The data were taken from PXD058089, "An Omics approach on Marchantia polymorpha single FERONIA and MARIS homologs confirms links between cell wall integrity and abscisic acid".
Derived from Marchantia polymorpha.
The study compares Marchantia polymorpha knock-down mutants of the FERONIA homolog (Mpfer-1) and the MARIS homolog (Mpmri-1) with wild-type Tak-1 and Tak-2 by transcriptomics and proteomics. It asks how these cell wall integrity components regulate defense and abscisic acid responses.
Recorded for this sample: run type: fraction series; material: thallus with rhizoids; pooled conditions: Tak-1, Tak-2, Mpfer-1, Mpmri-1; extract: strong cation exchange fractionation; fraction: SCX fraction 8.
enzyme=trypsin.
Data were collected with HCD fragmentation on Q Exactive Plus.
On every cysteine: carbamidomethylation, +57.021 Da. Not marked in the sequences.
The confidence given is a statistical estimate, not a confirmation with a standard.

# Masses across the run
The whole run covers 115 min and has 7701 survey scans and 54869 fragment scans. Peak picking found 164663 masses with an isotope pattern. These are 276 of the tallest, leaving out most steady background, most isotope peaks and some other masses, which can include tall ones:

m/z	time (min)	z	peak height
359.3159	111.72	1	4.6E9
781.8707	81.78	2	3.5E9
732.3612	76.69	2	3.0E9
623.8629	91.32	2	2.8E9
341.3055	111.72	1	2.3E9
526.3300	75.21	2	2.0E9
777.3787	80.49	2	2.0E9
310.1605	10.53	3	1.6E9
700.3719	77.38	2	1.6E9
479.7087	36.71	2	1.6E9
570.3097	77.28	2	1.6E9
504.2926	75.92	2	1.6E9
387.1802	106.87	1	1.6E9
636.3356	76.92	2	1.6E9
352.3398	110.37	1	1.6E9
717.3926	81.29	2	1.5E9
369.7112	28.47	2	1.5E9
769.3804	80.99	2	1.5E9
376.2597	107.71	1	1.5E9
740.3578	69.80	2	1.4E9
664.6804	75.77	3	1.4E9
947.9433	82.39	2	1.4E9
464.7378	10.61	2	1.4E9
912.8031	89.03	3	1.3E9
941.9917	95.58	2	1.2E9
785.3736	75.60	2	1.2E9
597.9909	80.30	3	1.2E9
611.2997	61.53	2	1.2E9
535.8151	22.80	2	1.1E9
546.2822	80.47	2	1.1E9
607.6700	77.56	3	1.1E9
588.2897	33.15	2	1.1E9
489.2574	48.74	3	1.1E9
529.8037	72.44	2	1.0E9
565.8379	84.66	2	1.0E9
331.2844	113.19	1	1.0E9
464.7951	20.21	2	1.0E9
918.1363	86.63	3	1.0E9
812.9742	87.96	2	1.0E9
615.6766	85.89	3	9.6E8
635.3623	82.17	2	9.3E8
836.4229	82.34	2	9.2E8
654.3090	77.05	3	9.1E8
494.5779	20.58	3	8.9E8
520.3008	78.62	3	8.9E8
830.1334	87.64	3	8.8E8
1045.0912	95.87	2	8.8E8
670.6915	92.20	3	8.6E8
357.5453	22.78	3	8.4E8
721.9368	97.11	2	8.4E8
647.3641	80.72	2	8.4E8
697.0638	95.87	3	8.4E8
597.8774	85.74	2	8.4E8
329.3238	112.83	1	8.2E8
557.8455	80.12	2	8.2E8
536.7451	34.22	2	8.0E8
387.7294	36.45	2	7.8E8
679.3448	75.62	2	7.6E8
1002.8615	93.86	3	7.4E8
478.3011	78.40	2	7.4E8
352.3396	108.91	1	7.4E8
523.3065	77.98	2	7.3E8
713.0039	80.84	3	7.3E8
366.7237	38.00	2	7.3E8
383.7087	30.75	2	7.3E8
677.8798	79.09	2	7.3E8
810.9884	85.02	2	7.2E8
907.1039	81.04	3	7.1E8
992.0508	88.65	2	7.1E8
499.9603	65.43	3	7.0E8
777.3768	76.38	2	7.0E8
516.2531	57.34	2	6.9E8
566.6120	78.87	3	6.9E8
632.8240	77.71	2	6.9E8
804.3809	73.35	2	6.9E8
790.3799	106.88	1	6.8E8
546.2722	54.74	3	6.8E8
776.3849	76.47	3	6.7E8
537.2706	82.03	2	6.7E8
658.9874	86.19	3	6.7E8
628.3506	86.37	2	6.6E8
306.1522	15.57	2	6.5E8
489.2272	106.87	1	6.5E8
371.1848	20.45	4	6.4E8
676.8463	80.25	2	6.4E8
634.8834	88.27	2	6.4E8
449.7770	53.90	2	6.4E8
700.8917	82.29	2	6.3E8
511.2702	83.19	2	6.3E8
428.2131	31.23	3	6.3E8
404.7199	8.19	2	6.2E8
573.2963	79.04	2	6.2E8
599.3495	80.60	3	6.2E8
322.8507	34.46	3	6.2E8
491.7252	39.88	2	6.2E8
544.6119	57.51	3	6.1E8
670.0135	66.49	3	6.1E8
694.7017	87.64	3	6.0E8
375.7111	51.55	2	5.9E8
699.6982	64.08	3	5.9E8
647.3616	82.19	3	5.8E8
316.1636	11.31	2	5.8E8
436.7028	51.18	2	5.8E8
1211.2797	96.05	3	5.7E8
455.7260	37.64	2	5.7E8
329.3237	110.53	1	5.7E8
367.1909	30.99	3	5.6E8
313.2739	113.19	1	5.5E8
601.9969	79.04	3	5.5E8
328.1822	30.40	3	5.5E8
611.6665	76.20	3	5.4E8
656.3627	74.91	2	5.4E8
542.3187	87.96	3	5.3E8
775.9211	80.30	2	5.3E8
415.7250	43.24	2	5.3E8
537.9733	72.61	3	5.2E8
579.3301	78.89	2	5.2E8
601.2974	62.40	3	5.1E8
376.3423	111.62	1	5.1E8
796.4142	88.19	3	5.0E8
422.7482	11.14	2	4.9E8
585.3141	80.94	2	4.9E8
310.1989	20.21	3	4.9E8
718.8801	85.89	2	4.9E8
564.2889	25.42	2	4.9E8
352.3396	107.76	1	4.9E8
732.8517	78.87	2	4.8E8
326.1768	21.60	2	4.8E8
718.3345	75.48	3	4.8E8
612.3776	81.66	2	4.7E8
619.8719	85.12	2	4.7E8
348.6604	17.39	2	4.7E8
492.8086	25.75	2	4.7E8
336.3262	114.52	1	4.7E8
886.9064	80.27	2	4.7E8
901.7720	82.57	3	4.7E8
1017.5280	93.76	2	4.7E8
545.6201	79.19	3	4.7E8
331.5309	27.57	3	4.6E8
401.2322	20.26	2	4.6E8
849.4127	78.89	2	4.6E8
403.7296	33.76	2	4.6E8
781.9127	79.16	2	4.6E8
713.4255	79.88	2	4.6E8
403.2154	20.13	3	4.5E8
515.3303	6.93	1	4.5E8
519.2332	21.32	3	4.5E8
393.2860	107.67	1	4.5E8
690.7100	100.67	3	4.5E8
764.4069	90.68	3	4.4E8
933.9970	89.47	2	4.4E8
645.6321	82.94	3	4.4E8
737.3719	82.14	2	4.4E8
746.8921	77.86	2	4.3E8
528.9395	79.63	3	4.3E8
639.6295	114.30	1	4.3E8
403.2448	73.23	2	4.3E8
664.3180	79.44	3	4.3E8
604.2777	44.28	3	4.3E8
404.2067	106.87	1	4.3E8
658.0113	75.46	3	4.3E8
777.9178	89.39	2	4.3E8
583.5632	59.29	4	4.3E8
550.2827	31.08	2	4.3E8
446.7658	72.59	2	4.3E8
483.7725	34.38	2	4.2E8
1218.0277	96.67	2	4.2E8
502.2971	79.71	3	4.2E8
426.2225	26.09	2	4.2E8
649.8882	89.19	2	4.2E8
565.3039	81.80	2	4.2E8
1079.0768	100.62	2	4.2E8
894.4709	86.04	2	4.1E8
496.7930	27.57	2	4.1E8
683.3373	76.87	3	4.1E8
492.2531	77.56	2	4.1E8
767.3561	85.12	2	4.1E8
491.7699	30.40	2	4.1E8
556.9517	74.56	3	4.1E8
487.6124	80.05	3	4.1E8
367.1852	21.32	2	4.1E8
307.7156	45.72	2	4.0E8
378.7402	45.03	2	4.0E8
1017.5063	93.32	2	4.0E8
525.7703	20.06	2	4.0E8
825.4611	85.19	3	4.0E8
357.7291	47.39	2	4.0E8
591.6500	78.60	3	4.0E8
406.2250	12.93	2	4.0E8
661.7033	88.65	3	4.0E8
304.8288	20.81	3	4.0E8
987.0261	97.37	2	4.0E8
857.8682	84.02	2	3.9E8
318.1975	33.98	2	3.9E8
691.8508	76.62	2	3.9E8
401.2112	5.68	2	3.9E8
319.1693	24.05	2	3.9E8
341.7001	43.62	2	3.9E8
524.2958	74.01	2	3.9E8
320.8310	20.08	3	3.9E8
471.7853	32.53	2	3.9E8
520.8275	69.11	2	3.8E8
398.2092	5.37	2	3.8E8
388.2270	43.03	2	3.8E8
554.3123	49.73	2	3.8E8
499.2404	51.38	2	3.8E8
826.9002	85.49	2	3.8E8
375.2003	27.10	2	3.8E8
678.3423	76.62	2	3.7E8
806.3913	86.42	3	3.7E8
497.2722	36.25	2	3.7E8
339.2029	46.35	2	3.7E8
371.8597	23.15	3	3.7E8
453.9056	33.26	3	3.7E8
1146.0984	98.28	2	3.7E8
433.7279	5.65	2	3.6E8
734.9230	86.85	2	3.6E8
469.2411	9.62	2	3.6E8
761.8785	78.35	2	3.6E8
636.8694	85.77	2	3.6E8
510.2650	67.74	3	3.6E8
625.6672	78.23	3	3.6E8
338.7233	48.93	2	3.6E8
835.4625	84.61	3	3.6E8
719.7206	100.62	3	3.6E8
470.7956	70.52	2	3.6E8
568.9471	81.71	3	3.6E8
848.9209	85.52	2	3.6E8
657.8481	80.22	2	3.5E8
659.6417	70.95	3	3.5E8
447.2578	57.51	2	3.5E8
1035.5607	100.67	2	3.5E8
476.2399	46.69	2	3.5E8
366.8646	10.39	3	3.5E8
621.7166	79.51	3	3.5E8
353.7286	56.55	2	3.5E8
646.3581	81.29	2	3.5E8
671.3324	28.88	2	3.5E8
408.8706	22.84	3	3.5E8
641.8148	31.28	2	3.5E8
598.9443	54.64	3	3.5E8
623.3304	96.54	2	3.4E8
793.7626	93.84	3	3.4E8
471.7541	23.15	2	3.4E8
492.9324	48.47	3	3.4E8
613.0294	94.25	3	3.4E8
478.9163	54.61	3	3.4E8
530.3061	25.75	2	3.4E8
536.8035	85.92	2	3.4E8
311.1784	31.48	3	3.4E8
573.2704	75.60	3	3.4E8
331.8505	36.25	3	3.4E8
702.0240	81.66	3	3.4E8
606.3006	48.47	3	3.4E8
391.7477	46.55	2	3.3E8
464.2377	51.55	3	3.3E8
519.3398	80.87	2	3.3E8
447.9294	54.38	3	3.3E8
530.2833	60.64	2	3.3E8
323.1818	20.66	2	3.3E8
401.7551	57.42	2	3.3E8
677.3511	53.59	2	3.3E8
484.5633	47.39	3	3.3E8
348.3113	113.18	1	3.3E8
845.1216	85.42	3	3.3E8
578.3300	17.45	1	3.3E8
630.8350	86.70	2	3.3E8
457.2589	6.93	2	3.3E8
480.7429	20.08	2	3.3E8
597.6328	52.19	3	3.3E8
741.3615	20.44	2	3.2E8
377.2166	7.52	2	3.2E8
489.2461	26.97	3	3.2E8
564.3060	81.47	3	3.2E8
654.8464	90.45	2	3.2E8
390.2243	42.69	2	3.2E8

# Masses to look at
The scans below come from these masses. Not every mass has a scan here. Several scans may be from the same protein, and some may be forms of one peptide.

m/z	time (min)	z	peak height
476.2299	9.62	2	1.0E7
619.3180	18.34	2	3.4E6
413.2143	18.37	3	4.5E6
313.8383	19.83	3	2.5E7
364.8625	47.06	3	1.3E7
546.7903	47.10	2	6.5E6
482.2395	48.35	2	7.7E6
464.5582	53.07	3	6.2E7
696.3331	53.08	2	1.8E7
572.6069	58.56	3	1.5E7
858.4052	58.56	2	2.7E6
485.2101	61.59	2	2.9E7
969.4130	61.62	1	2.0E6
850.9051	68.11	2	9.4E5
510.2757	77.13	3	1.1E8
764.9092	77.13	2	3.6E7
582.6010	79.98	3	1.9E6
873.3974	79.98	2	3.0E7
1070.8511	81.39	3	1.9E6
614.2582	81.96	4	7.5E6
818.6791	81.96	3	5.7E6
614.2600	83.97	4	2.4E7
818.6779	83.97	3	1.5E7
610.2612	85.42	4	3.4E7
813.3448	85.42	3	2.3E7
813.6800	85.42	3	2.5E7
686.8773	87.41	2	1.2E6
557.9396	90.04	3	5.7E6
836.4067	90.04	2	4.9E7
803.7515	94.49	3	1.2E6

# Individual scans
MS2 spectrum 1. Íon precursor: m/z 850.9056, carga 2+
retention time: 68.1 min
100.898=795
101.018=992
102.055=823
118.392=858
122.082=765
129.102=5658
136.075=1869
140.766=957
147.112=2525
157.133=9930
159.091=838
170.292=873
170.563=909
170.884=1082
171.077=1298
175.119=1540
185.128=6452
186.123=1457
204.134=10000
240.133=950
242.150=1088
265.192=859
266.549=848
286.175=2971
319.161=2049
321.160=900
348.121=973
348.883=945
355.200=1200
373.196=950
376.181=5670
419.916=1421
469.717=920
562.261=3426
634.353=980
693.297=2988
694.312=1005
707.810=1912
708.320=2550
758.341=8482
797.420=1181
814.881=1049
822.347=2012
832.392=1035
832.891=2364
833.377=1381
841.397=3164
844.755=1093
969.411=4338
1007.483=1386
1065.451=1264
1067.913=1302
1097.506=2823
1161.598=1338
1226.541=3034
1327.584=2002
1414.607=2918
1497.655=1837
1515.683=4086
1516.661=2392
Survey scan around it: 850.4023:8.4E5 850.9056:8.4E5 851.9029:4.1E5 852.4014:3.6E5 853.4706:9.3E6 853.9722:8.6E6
Assigned peaks: imm. E = 102.055; y1-H2O = 129.102; y1 = 147.112; a2 = 157.133; imm. W = 159.091; b2 = 185.128; y2-H2O = 186.123; y2 = 204.134; b3 = 286.175; y3 = 319.161; b4-H2O = 355.200; y4 = 376.181; y5 = 562.261; y6 = 693.297; y12++ = 707.810; y13++ = 758.341; y14++ = 814.881; y7 = 822.347; parent-H2O++ = 841.397; y8 = 969.411; y9 = 1097.506; y10 = 1226.541; y11 = 1327.584; y12 = 1414.607; y13-H2O = 1497.655; y13 = 1515.683
Hits:
- AITSTEKFEMWGDGK via the M+1 peak - secure, 99%

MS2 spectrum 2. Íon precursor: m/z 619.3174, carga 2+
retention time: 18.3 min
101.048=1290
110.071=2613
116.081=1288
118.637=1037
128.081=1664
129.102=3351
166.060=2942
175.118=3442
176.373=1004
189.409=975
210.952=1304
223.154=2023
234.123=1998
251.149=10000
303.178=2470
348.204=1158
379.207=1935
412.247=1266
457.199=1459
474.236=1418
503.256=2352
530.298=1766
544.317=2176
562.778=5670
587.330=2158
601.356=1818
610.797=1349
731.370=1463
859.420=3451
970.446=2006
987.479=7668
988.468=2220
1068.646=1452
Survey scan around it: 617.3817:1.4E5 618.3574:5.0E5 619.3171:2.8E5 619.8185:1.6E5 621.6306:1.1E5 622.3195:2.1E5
Assigned peaks: imm. H = 110.071; y1 = 175.118; a2 = 223.154; b2 = 251.149; y2 = 303.178; b3 = 379.207; y4 = 503.256; y9++ = 562.778; parent-NH3++ = 610.797; y6 = 731.370; y7 = 859.420; y8-NH3 = 970.446; y8 = 987.479
Hits:
- LHQQIDAEQR - secure, 99%

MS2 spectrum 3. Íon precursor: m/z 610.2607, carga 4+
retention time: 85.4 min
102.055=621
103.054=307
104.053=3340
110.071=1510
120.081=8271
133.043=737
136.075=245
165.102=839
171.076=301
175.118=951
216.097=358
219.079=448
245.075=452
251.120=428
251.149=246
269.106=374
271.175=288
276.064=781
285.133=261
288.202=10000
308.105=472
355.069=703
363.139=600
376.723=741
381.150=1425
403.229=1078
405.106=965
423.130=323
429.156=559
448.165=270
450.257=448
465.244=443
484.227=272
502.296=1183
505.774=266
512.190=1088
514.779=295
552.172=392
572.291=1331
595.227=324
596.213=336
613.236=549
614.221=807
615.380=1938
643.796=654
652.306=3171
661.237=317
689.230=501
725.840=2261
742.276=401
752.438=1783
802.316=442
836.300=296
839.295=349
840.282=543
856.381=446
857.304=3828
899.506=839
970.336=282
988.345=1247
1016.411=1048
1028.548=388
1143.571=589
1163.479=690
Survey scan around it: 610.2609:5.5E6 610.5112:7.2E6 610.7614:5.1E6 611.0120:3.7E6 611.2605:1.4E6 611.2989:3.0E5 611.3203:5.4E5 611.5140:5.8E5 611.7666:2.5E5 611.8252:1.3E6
Assigned peaks: imm. E = 102.055; imm. M = 104.053; imm. H = 110.071; imm. F = 120.081; imm. C(cam) = 133.043; y1 = 175.118; a2 = 216.097; internal-ED = 245.075; internal-HL = 251.149; internal-HM = 269.106; y2-NH3 = 271.175; internal-CD = 276.064; internal-FH = 285.133; y2 = 288.202; internal-FC = 308.105; b3-H2O = 363.139; y6++ = 376.723; b3 = 381.150; y3 = 403.229; internal-CDE = 405.106; internal-FCD = 423.130; b7++ = 429.156; y7++ = 450.257; internal-HLVD = 465.244; y11+++ = 484.227; y4 = 502.296; y8-H2O++ = 505.774; b4 = 512.190; y8++ = 514.779; internal-FCDE = 552.172; y9++ = 572.291; b5-H2O = 595.227; b5-NH3 = 596.213; b5 = 613.236; y5 = 615.380; y10-NH3++ = 643.796; y10++ = 652.306; y11++ = 725.840; b6 = 742.276; y6 = 752.438; b7-H2O = 839.295; b7-NH3 = 840.282; b7 = 857.304; y7 = 899.506; b8-H2O = 970.336; b8 = 988.345; y8 = 1028.548; y9 = 1143.571
Hits:
- NEHMTEDMFCDEFHLVDLR - secure, 99%

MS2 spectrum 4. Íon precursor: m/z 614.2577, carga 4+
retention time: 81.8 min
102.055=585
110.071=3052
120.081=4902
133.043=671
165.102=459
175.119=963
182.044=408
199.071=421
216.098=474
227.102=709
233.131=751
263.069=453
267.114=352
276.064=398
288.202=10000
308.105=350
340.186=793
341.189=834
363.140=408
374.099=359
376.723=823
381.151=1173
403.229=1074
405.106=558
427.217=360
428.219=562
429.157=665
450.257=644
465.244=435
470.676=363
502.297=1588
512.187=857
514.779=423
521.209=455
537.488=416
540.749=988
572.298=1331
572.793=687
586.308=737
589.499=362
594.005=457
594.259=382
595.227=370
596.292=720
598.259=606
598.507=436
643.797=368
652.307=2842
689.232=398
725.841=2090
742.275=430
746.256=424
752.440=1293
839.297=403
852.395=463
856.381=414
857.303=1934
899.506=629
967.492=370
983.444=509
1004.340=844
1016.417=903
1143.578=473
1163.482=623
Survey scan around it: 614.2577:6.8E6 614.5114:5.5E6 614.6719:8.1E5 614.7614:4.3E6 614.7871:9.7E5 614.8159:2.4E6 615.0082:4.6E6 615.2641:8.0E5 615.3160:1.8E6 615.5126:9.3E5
Against scan 3, this peptide measures about 15.99 Da heavier. Recurring here: scan 3's y6, y6++, y7, y7++, y8++, y9, y10++ and y11++. Shifted by that mass: scan 3's b8 to 1004.340.
Assigned peaks: imm. E = 102.055; imm. H = 110.071; imm. F = 120.081; imm. C(cam) = 133.043; y1 = 175.119; a2 = 216.098; internal-DM(ox) = 263.069; internal-CD = 276.064; y2 = 288.202; internal-FC = 308.105; b3-H2O = 363.140; y6++ = 376.723; b3 = 381.151; y3 = 403.229; internal-CDE = 405.106; b7++ = 429.157; y7++ = 450.257; internal-HLVD = 465.244; y4 = 502.297; b4 = 512.187; y8++ = 514.779; b5-H2O = 595.227; parent-CH4SO++++ = 598.259; parent-CH4SO++++ isotope = 598.507; y10-NH3++ = 643.797; y10++ = 652.307; y11++ = 725.841; b6 = 742.275; y6 = 752.440; b7-H2O = 839.297; b7 = 857.303; y7 = 899.506; b8 = 1004.340; y9 = 1143.578
Hits:
- NEHMTEDM(ox)FCDEFHLVDLR - secure, 99%

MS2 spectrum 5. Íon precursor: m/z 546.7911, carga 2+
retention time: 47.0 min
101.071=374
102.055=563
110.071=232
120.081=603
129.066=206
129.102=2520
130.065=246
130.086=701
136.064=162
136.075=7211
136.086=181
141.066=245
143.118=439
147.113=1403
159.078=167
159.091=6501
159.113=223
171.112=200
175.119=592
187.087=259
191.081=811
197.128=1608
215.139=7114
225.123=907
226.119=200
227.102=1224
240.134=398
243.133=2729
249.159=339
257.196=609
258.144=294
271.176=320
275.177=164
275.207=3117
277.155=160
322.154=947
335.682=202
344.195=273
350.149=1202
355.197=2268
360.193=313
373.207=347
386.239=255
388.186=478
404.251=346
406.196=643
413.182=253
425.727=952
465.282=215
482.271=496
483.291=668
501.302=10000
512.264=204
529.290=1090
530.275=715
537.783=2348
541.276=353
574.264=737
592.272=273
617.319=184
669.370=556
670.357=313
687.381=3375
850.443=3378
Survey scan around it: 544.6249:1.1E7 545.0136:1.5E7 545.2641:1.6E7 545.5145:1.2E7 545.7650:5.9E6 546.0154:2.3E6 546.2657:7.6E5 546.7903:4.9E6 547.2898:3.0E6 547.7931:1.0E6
Assigned peaks: a1 = 102.055; y1-H2O = 129.102; y1-NH3 = 130.086; imm. Y = 136.075; y1 = 147.113; imm. W = 159.091; a2 = 215.139; b2-H2O = 225.123; internal-PE = 227.102; internal-EK-H2O = 240.134; b2 = 243.133; internal-LY-CO = 249.159; y2-H2O = 257.196; internal-EK = 258.144; y2 = 275.207; internal-LY = 277.155; internal-YW-CO = 322.154; y5-NH3++ = 335.682; y5++ = 344.195; internal-YW = 350.149; internal-PEK = 355.197; y3-H2O = 386.239; b3-H2O = 388.186; y3 = 404.251; b3 = 406.196; internal-WPE = 413.182; y6++ = 425.727; y7++ = 482.271; y4-H2O = 483.291; y4 = 501.302; parent-H2O++ = 537.783; internal-WPEK = 541.276; b4-H2O = 574.264; b4 = 592.272; y5-H2O = 669.370; y5-NH3 = 670.357; y5 = 687.381; y6 = 850.443
Hits:
- ELYWPEKK - secure, 99%

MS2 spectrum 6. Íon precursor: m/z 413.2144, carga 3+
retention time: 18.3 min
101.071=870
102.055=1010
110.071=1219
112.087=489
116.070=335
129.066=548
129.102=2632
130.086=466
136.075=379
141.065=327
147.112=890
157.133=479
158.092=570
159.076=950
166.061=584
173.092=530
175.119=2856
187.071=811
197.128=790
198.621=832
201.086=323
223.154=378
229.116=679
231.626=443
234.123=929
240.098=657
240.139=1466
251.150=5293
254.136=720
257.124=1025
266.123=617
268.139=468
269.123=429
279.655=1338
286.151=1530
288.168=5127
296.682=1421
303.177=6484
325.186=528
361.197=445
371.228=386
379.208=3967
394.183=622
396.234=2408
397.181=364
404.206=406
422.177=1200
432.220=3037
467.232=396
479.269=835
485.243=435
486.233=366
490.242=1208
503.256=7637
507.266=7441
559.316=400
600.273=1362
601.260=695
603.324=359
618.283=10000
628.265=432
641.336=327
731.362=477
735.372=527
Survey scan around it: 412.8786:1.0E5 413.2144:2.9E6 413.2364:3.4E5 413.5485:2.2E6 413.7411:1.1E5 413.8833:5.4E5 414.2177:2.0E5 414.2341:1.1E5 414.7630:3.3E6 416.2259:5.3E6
The same neutral mass as scan 2, at another charge and at about the same time. Shared peaks include scan 2's b2, b3, y1, y2, y4 and y6.
Assigned peaks: imm. Q = 101.071; imm. E = 102.055; imm. H = 110.071; imm. R-NH3 = 112.087; y1-NH3 = 158.092; internal-DA-CO = 159.076; internal-AE-CO = 173.092; y1 = 175.119; internal-DA = 187.071; internal-AE = 201.086; a2 = 223.154; internal-ID = 229.116; b2 = 251.150; b4++ = 254.136; internal-QQ = 257.124; internal-HQ = 266.123; y2-NH3 = 286.151; y2 = 303.177; b3-H2O = 361.197; b3 = 379.208; internal-HQQ = 394.183; y3 = 432.220; a4 = 479.269; y4-H2O = 485.243; y4-NH3 = 486.233; b4-NH3 = 490.242; y4 = 503.256; b4 = 507.266; y5-H2O = 600.273; y5-NH3 = 601.260; b5-NH3 = 603.324; y5 = 618.283; y6 = 731.362; b6 = 735.372
Hits:
- LHQQIDAEQR - secure, 99%

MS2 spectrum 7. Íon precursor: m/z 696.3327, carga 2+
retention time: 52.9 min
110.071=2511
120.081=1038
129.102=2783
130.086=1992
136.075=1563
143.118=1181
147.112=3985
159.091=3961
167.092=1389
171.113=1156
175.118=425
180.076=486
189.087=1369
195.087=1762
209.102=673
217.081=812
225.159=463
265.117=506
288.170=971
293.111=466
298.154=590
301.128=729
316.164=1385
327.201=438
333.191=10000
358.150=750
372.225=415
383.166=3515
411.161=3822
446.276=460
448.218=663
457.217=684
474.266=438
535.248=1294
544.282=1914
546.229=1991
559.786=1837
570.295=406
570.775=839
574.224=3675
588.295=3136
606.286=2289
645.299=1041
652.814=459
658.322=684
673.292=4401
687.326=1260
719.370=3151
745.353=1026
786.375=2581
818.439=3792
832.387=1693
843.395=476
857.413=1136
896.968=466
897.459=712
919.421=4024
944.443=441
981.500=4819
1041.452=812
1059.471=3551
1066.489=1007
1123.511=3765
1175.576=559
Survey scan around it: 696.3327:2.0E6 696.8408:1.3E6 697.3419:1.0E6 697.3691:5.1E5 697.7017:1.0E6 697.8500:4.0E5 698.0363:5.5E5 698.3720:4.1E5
Assigned peaks: imm. H = 110.071; y1-H2O = 129.102; y1-NH3 = 130.086; imm. Y = 136.075; y1 = 147.112; imm. W = 159.091; internal-GH-CO = 167.092; a2 = 189.087; internal-GH = 195.087; b2 = 217.081; internal-HY = 301.128; y2-NH3 = 316.164; y2 = 333.191; internal-GHY = 358.150; a4 = 383.166; b4 = 411.161; y3 = 448.218; internal-GHYV = 457.217; y4 = 535.248; a5 = 546.229; y9++ = 559.786; b5 = 574.224; y10++ = 588.295; y5 = 606.286; a6 = 645.299; y11++ = 652.814; b6 = 673.292; parent-H2O++ = 687.326; y6 = 719.370; b7 = 786.375; y7 = 818.439; b8 = 857.413; b9 = 944.443; y8 = 981.500; b10-H2O = 1041.452; b10 = 1059.471; y10 = 1175.576
Hits:
- SEGHYVIASDWK - secure, 99%
Likely interfering peptide: GLVGFSSSNPGTNR [z=2] - b2 = 171.113; y1 = 175.118; b4 = 327.201; y5 = 544.282; y6 = 658.322; y7 = 745.353; y8 = 832.387; y9 = 919.421; y10 = 1066.489; y11 = 1123.511

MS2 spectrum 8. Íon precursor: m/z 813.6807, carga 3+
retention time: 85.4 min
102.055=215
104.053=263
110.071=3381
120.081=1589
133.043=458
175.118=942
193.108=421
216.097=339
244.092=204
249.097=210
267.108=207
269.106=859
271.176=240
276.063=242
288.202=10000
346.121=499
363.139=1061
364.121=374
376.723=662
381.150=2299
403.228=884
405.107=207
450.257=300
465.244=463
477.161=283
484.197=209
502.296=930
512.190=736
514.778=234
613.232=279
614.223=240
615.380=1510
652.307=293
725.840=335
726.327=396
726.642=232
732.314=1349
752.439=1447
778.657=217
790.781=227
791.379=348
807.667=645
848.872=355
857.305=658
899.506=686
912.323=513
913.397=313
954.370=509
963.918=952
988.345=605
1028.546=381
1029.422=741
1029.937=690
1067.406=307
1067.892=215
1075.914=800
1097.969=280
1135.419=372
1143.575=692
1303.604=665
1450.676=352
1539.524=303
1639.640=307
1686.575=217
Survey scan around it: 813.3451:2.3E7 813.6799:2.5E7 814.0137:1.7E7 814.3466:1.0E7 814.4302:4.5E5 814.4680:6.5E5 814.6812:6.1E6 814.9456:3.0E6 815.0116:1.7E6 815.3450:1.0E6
Assigned peaks: imm. E = 102.055; imm. M = 104.053; imm. H = 110.071; imm. F = 120.081; imm. C(cam) = 133.043; y1 = 175.118; a2 = 216.097; b2 = 244.092; internal-EH-H2O = 249.097; internal-EH = 267.108; internal-HM = 269.106; y2-NH3 = 271.176; internal-CD = 276.063; y2 = 288.202; internal-TED = 346.121; b3-H2O = 363.139; b3-NH3 = 364.121; y6++ = 376.723; b3 = 381.150; y3 = 403.228; internal-CDE = 405.107; y7++ = 450.257; internal-HLVD = 465.244; internal-MTED = 477.161; a4 = 484.197; y4 = 502.296; b4 = 512.190; y8++ = 514.778; b5 = 613.232; y5 = 615.380; y10++ = 652.307; y11++ = 725.840; y17+++ = 732.314; y6 = 752.439; parent-NH3+++ = 807.667; y13++ = 848.872; b7 = 857.305; y7 = 899.506; b14++ = 912.323; y14++ = 913.397; y15++ = 963.918; b8 = 988.345; y8 = 1028.546; b17-NH3++ = 1067.406; b17++ = 1075.914; y17++ = 1097.969; b9 = 1135.419; y9 = 1143.575; y10 = 1303.604; y11 = 1450.676; b12 = 1539.524; b13 = 1686.575
Hits:
- NEHMTEDMFCDEFHLVDLR via the M+1 peak - secure, 99%

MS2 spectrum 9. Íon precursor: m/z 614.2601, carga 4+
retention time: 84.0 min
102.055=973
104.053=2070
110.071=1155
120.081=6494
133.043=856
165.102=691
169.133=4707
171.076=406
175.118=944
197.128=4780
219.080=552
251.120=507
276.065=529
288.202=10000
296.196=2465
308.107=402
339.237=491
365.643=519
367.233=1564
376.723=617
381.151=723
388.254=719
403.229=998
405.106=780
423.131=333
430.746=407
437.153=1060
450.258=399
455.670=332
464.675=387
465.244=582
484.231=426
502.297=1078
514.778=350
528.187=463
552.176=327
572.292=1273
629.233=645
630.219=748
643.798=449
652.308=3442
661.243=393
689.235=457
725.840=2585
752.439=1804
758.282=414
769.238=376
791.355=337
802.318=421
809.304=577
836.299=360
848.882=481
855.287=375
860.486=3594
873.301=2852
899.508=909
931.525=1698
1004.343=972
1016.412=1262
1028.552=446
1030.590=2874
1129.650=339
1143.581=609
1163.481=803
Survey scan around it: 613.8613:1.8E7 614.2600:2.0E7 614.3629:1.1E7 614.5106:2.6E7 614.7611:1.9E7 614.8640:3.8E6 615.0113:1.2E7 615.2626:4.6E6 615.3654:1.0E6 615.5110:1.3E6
The same precursor as scan 4, but 2 min later. A modification may sit on another residue here, which would move the fragments between the two sites. Shared peaks include scan 4's y6, y6++, y7, y7++, y8++, y9, y10++ and y11++.
Assigned peaks: imm. E = 102.055; imm. M = 104.053; imm. H = 110.071; imm. F = 120.081; imm. C(cam) = 133.043; y1 = 175.118; internal-CD = 276.065; y2 = 288.202; internal-FC = 308.107; y6++ = 376.723; b3 = 381.151; y3 = 403.229; internal-CDE = 405.106; internal-FCD = 423.131; b7++ = 437.153; y7++ = 450.258; internal-HLVD = 465.244; y11+++ = 484.231; y4 = 502.297; y8++ = 514.778; b4 = 528.187; internal-FCDE = 552.176; y9++ = 572.292; b5 = 629.233; y10-NH3++ = 643.798; y10++ = 652.308; y11++ = 725.840; y6 = 752.439; b6 = 758.282; y12++ = 791.355; b7-CH4SO = 809.304; y13++ = 848.882; b7-H2O = 855.287; b7 = 873.301; y7 = 899.508; b8 = 1004.343; y8 = 1028.552; y9 = 1143.581
Hits:
- NEHM(ox)TEDMFCDEFHLVDLR - secure, 99%

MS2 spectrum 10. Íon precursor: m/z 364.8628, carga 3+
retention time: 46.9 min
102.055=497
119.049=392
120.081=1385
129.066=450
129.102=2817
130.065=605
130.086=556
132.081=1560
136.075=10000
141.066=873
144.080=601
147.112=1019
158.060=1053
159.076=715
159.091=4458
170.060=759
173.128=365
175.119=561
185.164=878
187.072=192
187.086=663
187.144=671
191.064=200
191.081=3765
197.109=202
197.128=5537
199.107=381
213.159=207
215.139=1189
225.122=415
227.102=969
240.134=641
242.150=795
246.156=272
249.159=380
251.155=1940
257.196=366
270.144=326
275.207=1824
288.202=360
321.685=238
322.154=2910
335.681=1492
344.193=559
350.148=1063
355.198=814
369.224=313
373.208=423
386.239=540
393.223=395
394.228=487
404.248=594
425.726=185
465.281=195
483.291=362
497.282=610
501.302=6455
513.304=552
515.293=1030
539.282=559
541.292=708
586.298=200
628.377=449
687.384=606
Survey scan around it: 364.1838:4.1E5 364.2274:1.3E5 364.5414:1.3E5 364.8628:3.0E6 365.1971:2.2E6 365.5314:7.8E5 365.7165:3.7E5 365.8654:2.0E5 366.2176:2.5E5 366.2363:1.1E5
Same neutral mass as scan 5, at another charge and at about the same time. The peaks in common include that scan's y1, y2, y3, y4, y5, y5++ and y6++.
Assigned peaks: a1 = 102.055; y1-H2O = 129.102; y1-NH3 = 130.086; imm. Y = 136.075; y1 = 147.112; imm. W = 159.091; internal-PE-CO = 199.107; a2 = 215.139; b2-H2O = 225.122; internal-PE = 227.102; y4-H2O++ = 242.150; y4++ = 251.155; y2-H2O = 257.196; y2 = 275.207; internal-YW-CO = 322.154; y5-NH3++ = 335.681; y5++ = 344.193; internal-YW = 350.148; internal-PEK = 355.198; y3-H2O = 386.239; y3 = 404.248; y6++ = 425.726; y4-H2O = 483.291; y4 = 501.302; y5 = 687.384
Hits:
- ELYWPEKK - secure, 99%

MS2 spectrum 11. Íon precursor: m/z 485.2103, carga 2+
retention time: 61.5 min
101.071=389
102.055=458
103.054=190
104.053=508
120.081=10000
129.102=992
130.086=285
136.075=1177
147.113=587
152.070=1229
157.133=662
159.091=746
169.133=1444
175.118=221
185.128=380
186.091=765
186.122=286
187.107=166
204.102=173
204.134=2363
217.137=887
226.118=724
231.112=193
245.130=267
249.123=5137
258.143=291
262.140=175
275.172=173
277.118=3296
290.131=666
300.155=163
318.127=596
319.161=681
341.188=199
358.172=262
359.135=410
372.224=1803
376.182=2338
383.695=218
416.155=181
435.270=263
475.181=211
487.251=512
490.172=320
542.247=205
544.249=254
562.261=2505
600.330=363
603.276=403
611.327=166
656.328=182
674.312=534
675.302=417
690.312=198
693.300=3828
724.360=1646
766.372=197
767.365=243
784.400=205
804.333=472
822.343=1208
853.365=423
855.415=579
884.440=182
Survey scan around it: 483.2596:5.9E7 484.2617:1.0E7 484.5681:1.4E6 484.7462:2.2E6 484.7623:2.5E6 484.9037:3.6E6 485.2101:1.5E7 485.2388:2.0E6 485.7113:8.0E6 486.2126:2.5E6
Assigned peaks: imm. E = 102.055; imm. M = 104.053; imm. F = 120.081; y1-H2O = 129.102; y1-NH3 = 130.086; y1 = 147.113; imm. W = 159.091; y2-H2O = 186.122; y2-NH3 = 187.107; y2 = 204.134; a2 = 249.123; b2 = 277.118; internal-MW-CO = 290.131; internal-MW = 318.127; y3 = 319.161; y4-H2O = 358.172; internal-WGD = 359.135; y4 = 376.182; internal-WGDG = 416.155; internal-MWGD = 490.172; y5-H2O = 544.249; y5 = 562.261; y6 = 693.300; y7-H2O = 804.333; y7 = 822.343
Hits:
- FEMWGDGK - secure, 99%

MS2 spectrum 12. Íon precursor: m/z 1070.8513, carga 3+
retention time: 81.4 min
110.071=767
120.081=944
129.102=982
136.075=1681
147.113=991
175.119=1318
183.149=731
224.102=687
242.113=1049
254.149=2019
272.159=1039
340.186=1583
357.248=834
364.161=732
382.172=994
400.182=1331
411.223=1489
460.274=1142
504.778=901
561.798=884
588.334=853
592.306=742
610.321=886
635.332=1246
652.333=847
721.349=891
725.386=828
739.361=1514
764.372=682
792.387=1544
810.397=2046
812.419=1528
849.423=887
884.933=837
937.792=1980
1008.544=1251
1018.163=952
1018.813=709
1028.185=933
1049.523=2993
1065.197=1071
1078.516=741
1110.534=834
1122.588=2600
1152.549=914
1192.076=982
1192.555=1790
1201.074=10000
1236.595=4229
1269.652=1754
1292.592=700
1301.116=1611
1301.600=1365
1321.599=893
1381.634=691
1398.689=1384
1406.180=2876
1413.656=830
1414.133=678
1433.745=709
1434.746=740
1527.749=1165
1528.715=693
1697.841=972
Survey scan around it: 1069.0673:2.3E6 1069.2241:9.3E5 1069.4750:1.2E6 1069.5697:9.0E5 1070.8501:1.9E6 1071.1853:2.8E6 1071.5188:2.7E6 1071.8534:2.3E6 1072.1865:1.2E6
Assigned peaks: imm. H = 110.071; imm. F = 120.081; y1-H2O = 129.102; imm. Y = 136.075; y1 = 147.113; internal-GPS-H2O = 224.102; internal-GPS = 242.113; internal-GPV = 254.149; internal-PLE = 340.186; b5-H2O = 382.172; b5 = 400.182; internal-PLEA = 411.223; y4 = 460.274; y9++ = 504.778; y11++ = 561.798; y5 = 588.334; b7-H2O = 592.306; b7 = 610.321; y12++ = 635.332; b8-H2O = 721.349; y6 = 725.386; b8 = 739.361; y14++ = 764.372; b9-H2O = 792.387; b9 = 810.397; y7 = 812.419; y16++ = 849.423; y17++ = 884.933; y9 = 1008.544; y31+++ = 1018.163; y11 = 1122.588; y23++ = 1152.549; y24-H2O++ = 1192.076; y24-NH3++ = 1192.555; y24++ = 1201.074; y25++ = 1236.595; y12 = 1269.652; y26-NH3++ = 1292.592; y26++ = 1301.116; y13 = 1398.689; y28++ = 1406.180; y14 = 1527.749; y16 = 1697.841
Hits:
- SAGPSPLEAPSNGGGYAGLEEFGGPVSHQALEK - secure, 99%

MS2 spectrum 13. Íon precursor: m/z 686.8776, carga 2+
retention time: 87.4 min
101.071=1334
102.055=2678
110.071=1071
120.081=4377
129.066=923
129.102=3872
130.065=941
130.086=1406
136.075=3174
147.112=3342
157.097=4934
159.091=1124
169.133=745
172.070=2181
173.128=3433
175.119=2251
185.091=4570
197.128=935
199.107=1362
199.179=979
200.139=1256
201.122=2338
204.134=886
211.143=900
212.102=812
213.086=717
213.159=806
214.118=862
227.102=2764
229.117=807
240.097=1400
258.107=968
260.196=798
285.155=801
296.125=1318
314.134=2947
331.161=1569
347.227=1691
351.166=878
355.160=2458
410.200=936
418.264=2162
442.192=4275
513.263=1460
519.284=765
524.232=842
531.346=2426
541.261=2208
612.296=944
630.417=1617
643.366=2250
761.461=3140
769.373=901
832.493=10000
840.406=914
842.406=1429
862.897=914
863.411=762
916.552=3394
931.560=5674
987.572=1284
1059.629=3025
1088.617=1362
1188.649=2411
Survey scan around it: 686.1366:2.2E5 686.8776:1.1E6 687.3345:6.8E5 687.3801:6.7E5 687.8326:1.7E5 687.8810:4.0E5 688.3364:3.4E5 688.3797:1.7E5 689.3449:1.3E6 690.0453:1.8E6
Assigned peaks: imm. Q = 101.071; imm. E = 102.055; y1-H2O = 129.102; y1-NH3 = 130.086; y1 = 147.112; a2 = 157.097; internal-SL-CO = 173.128; b2 = 185.091; internal-PE-CO = 199.107; internal-SL = 201.122; internal-VI = 213.159; internal-PE = 227.102; internal-EQ-H2O = 240.097; internal-EQ = 258.107; y2 = 260.196; b3-H2O = 296.125; b3 = 314.134; y3 = 347.227; internal-PEQ = 355.160; y4 = 418.264; b4 = 442.192; a5 = 513.263; b5-NH3 = 524.232; y5 = 531.346; b5 = 541.261; b6 = 612.296; y6 = 630.417; y12++ = 643.366; y7 = 761.461; y8 = 832.493; b8 = 842.406; y9 = 931.560; y10 = 1059.629; y11 = 1188.649
Hits:
- SPEQVAMVIASLK - secure, 99%

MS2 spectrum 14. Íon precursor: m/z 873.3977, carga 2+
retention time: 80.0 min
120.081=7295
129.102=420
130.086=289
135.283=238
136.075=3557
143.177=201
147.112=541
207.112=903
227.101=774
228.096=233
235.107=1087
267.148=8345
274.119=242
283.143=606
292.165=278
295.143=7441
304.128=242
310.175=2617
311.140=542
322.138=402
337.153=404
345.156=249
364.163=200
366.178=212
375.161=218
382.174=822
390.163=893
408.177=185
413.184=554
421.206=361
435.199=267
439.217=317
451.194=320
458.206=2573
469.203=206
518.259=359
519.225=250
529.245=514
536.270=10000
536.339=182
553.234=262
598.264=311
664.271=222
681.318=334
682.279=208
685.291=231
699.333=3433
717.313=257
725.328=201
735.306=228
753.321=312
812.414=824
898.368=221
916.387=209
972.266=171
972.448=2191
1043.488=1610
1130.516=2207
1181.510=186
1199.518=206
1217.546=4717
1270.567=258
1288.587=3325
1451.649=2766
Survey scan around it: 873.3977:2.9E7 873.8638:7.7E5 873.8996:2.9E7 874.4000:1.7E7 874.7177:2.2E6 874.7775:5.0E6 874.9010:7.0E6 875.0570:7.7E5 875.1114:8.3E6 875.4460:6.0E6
Assigned peaks: imm. F = 120.081; y1-H2O = 129.102; y1-NH3 = 130.086; imm. Y = 136.075; y1 = 147.112; internal-YA-CO = 207.112; internal-PE = 227.101; internal-YA = 235.107; a2 = 267.148; internal-CI = 274.119; internal-FY-CO = 283.143; y2-H2O = 292.165; b2 = 295.143; internal-YAS-H2O = 304.128; y2 = 310.175; internal-FY = 311.140; internal-YAS = 322.138; internal-ACI = 345.156; internal-FYA = 382.174; internal-YPE = 390.163; y3-H2O = 421.206; y3 = 439.217; b3 = 458.206; internal-FYAS = 469.203; y4-H2O = 518.259; b4 = 529.245; y4 = 536.270; b5-H2O = 598.264; y5-H2O = 681.318; b6-H2O = 685.291; y5 = 699.333; y6 = 812.414; y7 = 972.448; y8 = 1043.488; y9 = 1130.516; y10 = 1217.546; y11-H2O = 1270.567; y11 = 1288.587; y12 = 1451.649
Hits:
- FFYASSACIYPEYK - secure, 99%

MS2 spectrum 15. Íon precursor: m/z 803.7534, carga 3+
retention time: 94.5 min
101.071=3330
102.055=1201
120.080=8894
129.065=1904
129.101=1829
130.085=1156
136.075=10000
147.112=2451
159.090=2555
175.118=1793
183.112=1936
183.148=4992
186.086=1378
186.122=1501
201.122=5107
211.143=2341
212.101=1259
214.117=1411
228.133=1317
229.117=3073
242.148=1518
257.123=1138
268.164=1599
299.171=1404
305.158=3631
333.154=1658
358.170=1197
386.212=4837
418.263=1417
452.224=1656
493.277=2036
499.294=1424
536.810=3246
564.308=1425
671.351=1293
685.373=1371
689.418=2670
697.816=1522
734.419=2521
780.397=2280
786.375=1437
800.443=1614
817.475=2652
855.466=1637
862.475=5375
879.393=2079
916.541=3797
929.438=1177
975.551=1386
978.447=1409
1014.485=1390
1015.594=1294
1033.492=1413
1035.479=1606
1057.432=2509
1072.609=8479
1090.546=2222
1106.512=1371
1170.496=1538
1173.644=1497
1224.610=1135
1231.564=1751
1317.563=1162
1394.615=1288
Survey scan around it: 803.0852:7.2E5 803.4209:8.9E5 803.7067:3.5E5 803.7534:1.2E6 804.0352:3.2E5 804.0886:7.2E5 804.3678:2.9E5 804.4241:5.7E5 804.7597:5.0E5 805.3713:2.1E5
Assigned peaks: imm. Q = 101.071; y1-H2O = 129.101; y1-NH3 = 130.085; imm. Y = 136.075; y1 = 147.112; y2-NH3 = 201.122; b3 = 299.171; y4 = 418.263; y10-H2O++ = 499.294; b6 = 671.351; y7 = 689.418; b7 = 786.375; y8-NH3 = 800.443; y8 = 817.475; y9 = 916.541; y10 = 1015.594; b11 = 1231.564; b12 = 1394.615
Hits:
- LGQMLQDPYANYVVQSALTVAK - probable, 90%

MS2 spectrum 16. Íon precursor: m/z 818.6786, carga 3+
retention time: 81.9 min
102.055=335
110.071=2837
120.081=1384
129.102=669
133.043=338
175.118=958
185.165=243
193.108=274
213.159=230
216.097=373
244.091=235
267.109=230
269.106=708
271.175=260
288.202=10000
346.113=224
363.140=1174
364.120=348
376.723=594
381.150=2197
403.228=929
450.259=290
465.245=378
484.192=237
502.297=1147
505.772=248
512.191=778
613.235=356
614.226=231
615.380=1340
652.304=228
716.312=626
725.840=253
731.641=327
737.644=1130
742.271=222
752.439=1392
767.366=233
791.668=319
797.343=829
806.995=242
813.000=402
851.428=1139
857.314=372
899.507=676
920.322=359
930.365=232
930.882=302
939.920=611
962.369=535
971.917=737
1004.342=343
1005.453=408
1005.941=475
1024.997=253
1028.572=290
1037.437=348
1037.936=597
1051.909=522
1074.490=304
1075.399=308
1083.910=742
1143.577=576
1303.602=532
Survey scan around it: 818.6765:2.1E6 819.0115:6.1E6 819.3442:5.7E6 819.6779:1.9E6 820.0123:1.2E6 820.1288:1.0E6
Same neutral mass as scan 9, at another charge, but 2 min earlier. A modification may sit on another residue here, which would move the fragments between the two sites. The peaks in common include that scan's y4, y6, y6++, y7, y7++, y9, y10++ and y11++.
Assigned peaks: imm. E = 102.055; imm. H = 110.071; imm. F = 120.081; imm. C(cam) = 133.043; y1 = 175.118; internal-LV-CO = 185.165; internal-LV = 213.159; a2 = 216.097; b2 = 244.091; internal-EH = 267.109; internal-HM = 269.106; y2-NH3 = 271.175; y2 = 288.202; b3-H2O = 363.140; b3-NH3 = 364.120; y6++ = 376.723; b3 = 381.150; y3 = 403.228; y7++ = 450.259; internal-HLVD = 465.245; a4 = 484.192; y4 = 502.297; y8-H2O++ = 505.772; b4 = 512.191; b5 = 613.235; y5 = 615.380; y10++ = 652.304; y11++ = 725.840; y17+++ = 737.644; y6 = 752.439; parent-CH4SO+++ = 797.343; parent-NH3+++ = 813.000; b7 = 857.314; y7 = 899.507; b14++ = 920.322; y15-CH4SO++ = 939.920; y15++ = 971.917; b8 = 1004.342; y16++ = 1037.437; y16++ isotope = 1037.936; b17-NH3++ = 1075.399; b17++ = 1083.910; y9 = 1143.577; y10 = 1303.602
Hits:
- NEHMTEDM(ox)FCDEFHLVDLR - secure, 99%

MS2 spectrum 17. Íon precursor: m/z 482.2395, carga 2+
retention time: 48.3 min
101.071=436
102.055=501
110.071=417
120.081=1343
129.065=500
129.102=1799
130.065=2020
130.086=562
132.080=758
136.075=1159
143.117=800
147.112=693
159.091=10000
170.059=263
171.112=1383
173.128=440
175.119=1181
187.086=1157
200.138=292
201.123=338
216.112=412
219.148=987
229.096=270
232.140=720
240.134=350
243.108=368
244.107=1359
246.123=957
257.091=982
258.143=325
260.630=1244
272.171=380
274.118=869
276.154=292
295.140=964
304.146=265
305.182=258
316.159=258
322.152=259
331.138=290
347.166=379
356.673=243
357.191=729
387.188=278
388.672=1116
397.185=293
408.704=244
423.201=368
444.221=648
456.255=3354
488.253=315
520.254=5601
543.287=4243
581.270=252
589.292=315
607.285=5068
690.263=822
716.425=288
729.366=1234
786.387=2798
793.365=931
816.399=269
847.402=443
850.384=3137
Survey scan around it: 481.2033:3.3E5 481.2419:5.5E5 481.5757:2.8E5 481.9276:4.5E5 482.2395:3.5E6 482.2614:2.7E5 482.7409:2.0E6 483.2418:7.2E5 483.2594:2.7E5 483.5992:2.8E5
Assigned peaks: a2 = 143.117; imm. W = 159.091; b2 = 171.112; y1 = 175.119; internal-GW-CO = 216.112; internal-GW = 244.107; internal-WS-CO = 246.123; y4++ = 260.630; internal-WS = 274.118; y5-H2O++ = 295.140; y5++ = 304.146; y2 = 322.152; internal-GWS = 331.138; b3 = 357.191; y6-NH3++ = 388.672; y6++ = 397.185; y3 = 423.201; b4 = 444.221; y4-CH4SO = 456.255; y4 = 520.254; y5-CH4SO = 543.287; y5 = 607.285; y6-CH4SO = 729.366; y7-CH4SO = 786.387; y6 = 793.365; y7 = 850.384
Hits:
- LGWSPTM(ox)R - secure, 99%

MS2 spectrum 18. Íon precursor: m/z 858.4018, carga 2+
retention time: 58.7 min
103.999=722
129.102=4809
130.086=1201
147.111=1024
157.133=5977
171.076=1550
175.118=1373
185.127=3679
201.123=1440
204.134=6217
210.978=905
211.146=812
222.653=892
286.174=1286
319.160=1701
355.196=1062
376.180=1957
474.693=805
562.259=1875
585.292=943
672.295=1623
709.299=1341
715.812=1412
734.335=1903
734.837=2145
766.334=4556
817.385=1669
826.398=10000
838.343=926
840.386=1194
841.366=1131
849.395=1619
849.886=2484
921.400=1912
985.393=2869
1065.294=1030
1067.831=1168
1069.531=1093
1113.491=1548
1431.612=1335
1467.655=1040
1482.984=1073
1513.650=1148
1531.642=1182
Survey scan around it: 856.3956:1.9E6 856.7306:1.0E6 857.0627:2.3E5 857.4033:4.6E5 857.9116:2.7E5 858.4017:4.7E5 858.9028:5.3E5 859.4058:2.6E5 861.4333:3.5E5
Compared with scan 11, this peptide measures about 746.38 Da heavier. Shared peaks include scan 11's y1, y2, y3, y4 and y5.
Assigned peaks: y1-H2O = 129.102; y1-NH3 = 130.086; y1 = 147.111; a2 = 157.133; b2 = 185.127; y2 = 204.134; b3 = 286.174; y3 = 319.160; b4-H2O = 355.196; y4 = 376.180; y5 = 562.259; b6-H2O = 585.292; y11++ = 672.295; y6 = 709.299; y12++ = 715.812; y13-CH4SO++ = 734.335; y13-CH4SO++ isotope = 734.837; y13++ = 766.334; parent-CH4SO++ = 826.398; y7 = 838.343; parent-H2O++ = 849.395; parent-NH3++ = 849.886; y8-CH4SO = 921.400; y8 = 985.393; y9 = 1113.491; y13-H2O = 1513.650
Hits:
- AITSTEKFEM(ox)WGDGK - secure, 99%

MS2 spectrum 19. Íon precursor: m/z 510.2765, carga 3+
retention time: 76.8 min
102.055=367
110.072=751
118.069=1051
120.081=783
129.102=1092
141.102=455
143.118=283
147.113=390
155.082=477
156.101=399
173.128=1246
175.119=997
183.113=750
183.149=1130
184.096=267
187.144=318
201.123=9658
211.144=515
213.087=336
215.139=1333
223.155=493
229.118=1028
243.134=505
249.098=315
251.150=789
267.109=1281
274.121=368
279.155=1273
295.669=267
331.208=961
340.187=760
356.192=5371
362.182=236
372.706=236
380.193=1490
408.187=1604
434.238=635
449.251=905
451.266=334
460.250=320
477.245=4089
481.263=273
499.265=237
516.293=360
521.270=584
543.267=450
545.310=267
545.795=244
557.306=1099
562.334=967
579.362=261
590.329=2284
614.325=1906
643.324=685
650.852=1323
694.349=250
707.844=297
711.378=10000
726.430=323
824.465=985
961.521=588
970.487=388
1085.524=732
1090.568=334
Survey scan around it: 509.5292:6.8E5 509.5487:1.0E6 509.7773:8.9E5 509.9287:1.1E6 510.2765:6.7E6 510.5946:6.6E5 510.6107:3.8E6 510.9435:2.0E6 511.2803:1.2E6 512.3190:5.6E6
Assigned peaks: imm. E = 102.055; imm. H = 110.072; internal-PG = 155.082; y1 = 175.119; internal-LP-CO = 183.149; a2 = 201.123; internal-LP = 211.144; internal-IE-CO = 215.139; internal-HI-CO = 223.155; b2 = 229.118; internal-IE = 243.134; internal-EH-H2O = 249.098; internal-HI = 251.150; internal-EH = 267.109; y5++ = 279.155; y3 = 331.208; internal-PIE = 340.187; y7++ = 356.192; internal-IEH-H2O = 362.182; internal-IEH = 380.193; y12+++ = 434.238; y4 = 460.250; internal-PIEH = 477.245; y9++ = 481.263; y5 = 557.306; internal-PIEHI = 590.329; y6 = 614.325; y12++ = 650.852; y7-NH3 = 694.349; y7 = 711.378; y8 = 824.465; y9 = 961.521; y10 = 1090.568
Hits:
- DLPIEHIPGPEGVR - secure, 99%

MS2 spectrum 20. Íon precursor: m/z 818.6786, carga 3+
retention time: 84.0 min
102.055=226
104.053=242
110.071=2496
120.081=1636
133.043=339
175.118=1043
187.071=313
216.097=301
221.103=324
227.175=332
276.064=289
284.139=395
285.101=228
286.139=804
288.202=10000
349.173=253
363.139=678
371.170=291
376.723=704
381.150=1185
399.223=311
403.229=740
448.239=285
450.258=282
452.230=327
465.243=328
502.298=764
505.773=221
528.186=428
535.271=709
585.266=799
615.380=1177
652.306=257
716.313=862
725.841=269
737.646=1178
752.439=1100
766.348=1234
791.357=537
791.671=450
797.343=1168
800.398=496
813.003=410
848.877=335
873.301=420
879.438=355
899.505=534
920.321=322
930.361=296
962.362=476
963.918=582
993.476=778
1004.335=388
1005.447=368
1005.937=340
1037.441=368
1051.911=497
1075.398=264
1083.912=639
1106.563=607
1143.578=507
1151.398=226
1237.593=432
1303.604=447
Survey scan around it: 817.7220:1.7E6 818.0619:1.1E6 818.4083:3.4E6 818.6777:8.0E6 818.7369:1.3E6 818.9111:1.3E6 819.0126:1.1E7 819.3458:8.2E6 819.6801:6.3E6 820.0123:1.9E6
Same precursor as scan 16, but 2 min later. A modification may sit on another residue here, which would move the fragments between the two sites. Recurring here: that scan's y7, y7++, y9, y10, y10++, y11++, y16++ and y17+++.
Assigned peaks: imm. E = 102.055; imm. M = 104.053; imm. H = 110.071; imm. F = 120.081; imm. C(cam) = 133.043; y1 = 175.118; a2 = 216.097; internal-CD = 276.064; internal-HM(ox) = 285.101; y2 = 288.202; b3-H2O = 363.139; y6++ = 376.723; b3 = 381.150; y3 = 403.229; y7++ = 450.258; internal-HLVD = 465.243; y4 = 502.298; y8-H2O++ = 505.773; b4 = 528.186; y5 = 615.380; y10++ = 652.306; y11++ = 725.841; y17+++ = 737.646; y6 = 752.439; y12++ = 791.357; parent-CH4SO+++ = 797.343; parent-NH3+++ = 813.003; y13++ = 848.877; b7 = 873.301; y7 = 899.505; b14++ = 920.321; y15++ = 963.918; b8 = 1004.335; y16++ = 1037.441; b17-NH3++ = 1075.398; b17++ = 1083.912; y9 = 1143.578; y10 = 1303.604
Hits:
- NEHM(ox)TEDMFCDEFHLVDLR - secure, 99%

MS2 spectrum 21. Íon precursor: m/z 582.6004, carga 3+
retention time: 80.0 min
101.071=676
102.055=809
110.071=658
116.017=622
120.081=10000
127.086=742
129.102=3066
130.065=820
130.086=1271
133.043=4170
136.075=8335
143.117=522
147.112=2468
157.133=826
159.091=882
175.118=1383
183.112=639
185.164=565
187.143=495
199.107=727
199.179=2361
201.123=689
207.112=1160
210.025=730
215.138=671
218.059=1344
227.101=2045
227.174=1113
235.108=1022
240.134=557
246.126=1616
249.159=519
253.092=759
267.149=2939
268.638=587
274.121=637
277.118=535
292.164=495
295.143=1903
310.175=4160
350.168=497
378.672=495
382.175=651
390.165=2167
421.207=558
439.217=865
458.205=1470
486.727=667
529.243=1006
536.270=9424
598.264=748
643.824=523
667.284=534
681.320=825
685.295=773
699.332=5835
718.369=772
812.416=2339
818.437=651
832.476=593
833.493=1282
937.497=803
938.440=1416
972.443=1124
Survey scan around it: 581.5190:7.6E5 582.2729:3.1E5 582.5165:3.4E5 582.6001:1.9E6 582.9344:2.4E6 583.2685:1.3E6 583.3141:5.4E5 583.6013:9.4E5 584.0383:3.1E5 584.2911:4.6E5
Same neutral mass as scan 14, in a different charge state and at about the same time. Recurring here: scan 14's b4, y1, y2, y3, y4, y5, y6 and y7.
Assigned peaks: imm. E = 102.055; imm. F = 120.081; y1-H2O = 129.102; y1-NH3 = 130.086; imm. C(cam) = 133.043; imm. Y = 136.075; y1 = 147.112; internal-PE-CO = 199.107; internal-YA-CO = 207.112; internal-PE = 227.101; internal-YA = 235.108; internal-CI-CO = 246.126; a2 = 267.149; y4++ = 268.638; internal-CI = 274.121; y2-H2O = 292.164; b2 = 295.143; y2 = 310.175; y5++ = 350.168; internal-FYA = 382.175; internal-YPE = 390.165; y3-H2O = 421.207; y3 = 439.217; b3 = 458.205; y7++ = 486.727; b4 = 529.243; y4 = 536.270; b5-H2O = 598.264; y5-H2O = 681.320; b6-H2O = 685.295; y5 = 699.332; y6 = 812.416; y7 = 972.443
Hits:
- FFYASSACIYPEYK - secure, 99%

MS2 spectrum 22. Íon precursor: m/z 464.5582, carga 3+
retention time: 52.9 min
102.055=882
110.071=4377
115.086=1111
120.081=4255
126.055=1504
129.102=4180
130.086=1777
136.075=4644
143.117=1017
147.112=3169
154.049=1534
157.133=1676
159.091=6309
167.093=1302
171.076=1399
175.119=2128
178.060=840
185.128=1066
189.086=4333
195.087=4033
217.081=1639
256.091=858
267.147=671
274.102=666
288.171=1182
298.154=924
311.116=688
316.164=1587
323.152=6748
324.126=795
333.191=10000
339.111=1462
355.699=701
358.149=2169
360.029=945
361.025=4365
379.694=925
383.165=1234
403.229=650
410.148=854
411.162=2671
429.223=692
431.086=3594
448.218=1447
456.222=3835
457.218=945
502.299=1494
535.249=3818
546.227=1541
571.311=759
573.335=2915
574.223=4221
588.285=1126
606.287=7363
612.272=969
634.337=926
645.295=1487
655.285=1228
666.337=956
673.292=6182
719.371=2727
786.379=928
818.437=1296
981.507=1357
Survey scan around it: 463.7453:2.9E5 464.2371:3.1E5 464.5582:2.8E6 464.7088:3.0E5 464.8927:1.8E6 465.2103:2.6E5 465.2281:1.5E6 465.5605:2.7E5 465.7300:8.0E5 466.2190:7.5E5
The same neutral mass as scan 7, at another charge and at about the same time. Recurring here: that scan's y1, y2, y3, y4, y5, y6, y7 and y8.
Assigned peaks: imm. E = 102.055; imm. H = 110.071; y1-H2O = 129.102; y1-NH3 = 130.086; imm. Y = 136.075; y1 = 147.112; internal-IA-CO = 157.133; imm. W = 159.091; internal-GH-CO = 167.093; internal-IA = 185.128; a2 = 189.086; internal-GH = 195.087; b2 = 217.081; b3-H2O = 256.091; b3 = 274.102; y2-NH3 = 316.164; y2 = 333.191; internal-GHY = 358.149; a4 = 383.165; b4 = 411.162; y3 = 448.218; internal-GHYV = 457.218; y4 = 535.249; a5 = 546.227; b5 = 574.223; y5 = 606.287; a6 = 645.295; b6-H2O = 655.285; b6 = 673.292; y6 = 719.371; b7 = 786.379; y7 = 818.437; y8 = 981.507
Hits:
- SEGHYVIASDWK - secure, 99%

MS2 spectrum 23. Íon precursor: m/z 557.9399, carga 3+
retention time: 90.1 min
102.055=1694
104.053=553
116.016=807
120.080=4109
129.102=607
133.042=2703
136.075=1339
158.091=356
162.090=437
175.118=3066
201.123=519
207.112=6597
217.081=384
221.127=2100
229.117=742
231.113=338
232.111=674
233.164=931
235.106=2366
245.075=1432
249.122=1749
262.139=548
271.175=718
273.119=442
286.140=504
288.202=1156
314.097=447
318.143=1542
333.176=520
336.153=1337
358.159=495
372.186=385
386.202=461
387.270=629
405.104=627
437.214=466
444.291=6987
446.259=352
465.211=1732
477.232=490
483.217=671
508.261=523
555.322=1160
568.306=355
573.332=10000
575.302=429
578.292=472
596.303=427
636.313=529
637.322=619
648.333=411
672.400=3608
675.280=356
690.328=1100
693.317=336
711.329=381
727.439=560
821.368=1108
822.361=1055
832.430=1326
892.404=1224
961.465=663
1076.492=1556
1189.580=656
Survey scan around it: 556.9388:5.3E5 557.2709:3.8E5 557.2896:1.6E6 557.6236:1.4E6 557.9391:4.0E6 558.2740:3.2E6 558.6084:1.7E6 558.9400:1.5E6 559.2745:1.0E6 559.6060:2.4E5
Assigned peaks: imm. E = 102.055; imm. F = 120.080; imm. C(cam) = 133.042; y1-NH3 = 158.091; y1 = 175.118; internal-ID-CO = 201.123; a2 = 207.112; internal-DE-CO = 217.081; internal-FT-CO = 221.127; internal-ID = 229.117; internal-FT-H2O = 231.113; b2 = 235.106; internal-DE = 245.075; internal-FT = 249.122; y2-NH3 = 271.175; internal-VEG = 286.140; y2 = 288.202; b3-H2O = 318.143; b3 = 336.153; internal-IDE = 358.159; y3 = 387.270; internal-DEC = 405.104; y4 = 444.291; b4-H2O = 465.211; internal-TFID = 477.232; b4 = 483.217; y5-H2O = 555.322; a5 = 568.306; y5 = 573.332; b5-H2O = 578.292; b5 = 596.303; y6 = 672.400; b6-H2O = 693.317; b6 = 711.329; b7-H2O = 822.361; y7 = 832.430; y8 = 961.465; y9 = 1076.492; y10 = 1189.580
Hits:
- SFTFIDECVEGVLR - secure, 99%

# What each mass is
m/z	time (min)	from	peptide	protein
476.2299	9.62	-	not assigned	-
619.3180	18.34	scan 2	LHQQIDAEQR	C3H1-type domain-containing protein (A0AAF6AN51)
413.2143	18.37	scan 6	LHQQIDAEQR	C3H1-type domain-containing protein (A0AAF6AN51)
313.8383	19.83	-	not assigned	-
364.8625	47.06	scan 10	ELYWPEKK	NAD-dependent epimerase/dehydratase domain-containing protein (A0A176WQI7)
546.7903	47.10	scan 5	ELYWPEKK	NAD-dependent epimerase/dehydratase domain-containing protein (A0A176WQI7)
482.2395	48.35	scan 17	LGWSPTM(ox)R	NAD-dependent epimerase/dehydratase domain-containing protein (A0A176WQI7)
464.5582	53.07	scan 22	SEGHYVIASDWK	NAD-dependent epimerase/dehydratase domain-containing protein (A0A176WQI7)
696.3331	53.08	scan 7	SEGHYVIASDWK	NAD-dependent epimerase/dehydratase domain-containing protein (A0A176WQI7)
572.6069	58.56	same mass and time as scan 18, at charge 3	AITSTEKFEM(ox)WGDGK	NAD-dependent epimerase/dehydratase domain-containing protein (A0A176WQI7)
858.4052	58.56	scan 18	AITSTEKFEM(ox)WGDGK	NAD-dependent epimerase/dehydratase domain-containing protein (A0A176WQI7)
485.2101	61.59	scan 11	FEMWGDGK	NAD-dependent epimerase/dehydratase domain-containing protein (A0A176WQI7)
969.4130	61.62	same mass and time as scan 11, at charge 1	FEMWGDGK	NAD-dependent epimerase/dehydratase domain-containing protein (A0A176WQI7)
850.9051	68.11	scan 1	AITSTEKFEMWGDGK via the M+1 peak	NAD-dependent epimerase/dehydratase domain-containing protein (A0A176WQI7)
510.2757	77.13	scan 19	DLPIEHIPGPEGVR	NAD-dependent epimerase/dehydratase domain-containing protein (A0A176WQI7)
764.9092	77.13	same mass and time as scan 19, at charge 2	DLPIEHIPGPEGVR	NAD-dependent epimerase/dehydratase domain-containing protein (A0A176WQI7)
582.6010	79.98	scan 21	FFYASSACIYPEYK	NAD-dependent epimerase/dehydratase domain-containing protein (A0A176WQI7)
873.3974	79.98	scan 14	FFYASSACIYPEYK	NAD-dependent epimerase/dehydratase domain-containing protein (A0A176WQI7)
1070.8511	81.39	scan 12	SAGPSPLEAPSNGGGYAGLEEFGGPVSHQALEK	C3H1-type domain-containing protein (A0AAF6AN51)
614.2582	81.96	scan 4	NEHMTEDM(ox)FCDEFHLVDLR	NAD-dependent epimerase/dehydratase domain-containing protein (A0A176WQI7)
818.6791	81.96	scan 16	NEHMTEDM(ox)FCDEFHLVDLR	NAD-dependent epimerase/dehydratase domain-containing protein (A0A176WQI7)
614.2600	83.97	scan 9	NEHM(ox)TEDMFCDEFHLVDLR	NAD-dependent epimerase/dehydratase domain-containing protein (A0A176WQI7)
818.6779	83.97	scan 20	NEHM(ox)TEDMFCDEFHLVDLR	NAD-dependent epimerase/dehydratase domain-containing protein (A0A176WQI7)
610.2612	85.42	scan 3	NEHMTEDMFCDEFHLVDLR	NAD-dependent epimerase/dehydratase domain-containing protein (A0A176WQI7)
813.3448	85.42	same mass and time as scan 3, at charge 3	NEHMTEDMFCDEFHLVDLR	NAD-dependent epimerase/dehydratase domain-containing protein (A0A176WQI7)
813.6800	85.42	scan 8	NEHMTEDMFCDEFHLVDLR via the M+1 peak	NAD-dependent epimerase/dehydratase domain-containing protein (A0A176WQI7)
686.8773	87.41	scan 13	SPEQVAMVIASLK	C3H1-type domain-containing protein (A0AAF6AN51)
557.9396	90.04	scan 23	SFTFIDECVEGVLR	NAD-dependent epimerase/dehydratase domain-containing protein (A0A176WQI7)
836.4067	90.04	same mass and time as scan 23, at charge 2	SFTFIDECVEGVLR	NAD-dependent epimerase/dehydratase domain-containing protein (A0A176WQI7)
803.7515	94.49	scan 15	LGQMLQDPYANYVVQSALTVAK	C3H1-type domain-containing protein (A0AAF6AN51)

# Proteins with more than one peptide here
- Scans 1, 3, 4, 5, 7, 8, 9, 10, 11, 14, 16, 17, 18, 19, 20, 21, 22 and 23: 9 peptides of NAD-dependent epimerase/dehydratase domain-containing protein (AXG93_464s1100, A0A176WQI7). These scans cover residues 22-29, 51-62, 64-82, 140-153, 228-242, 246-259, 293-306 and 319-326 of its 379 residues.
- Scans 2, 6, 12, 13 and 15: 4 peptides of C3H1-type domain-containing protein (Mp_1g09040, A0AAF6AN51). These scans cover residues 268-300, 389-398, 758-770 and 919-940 of its 975 residues.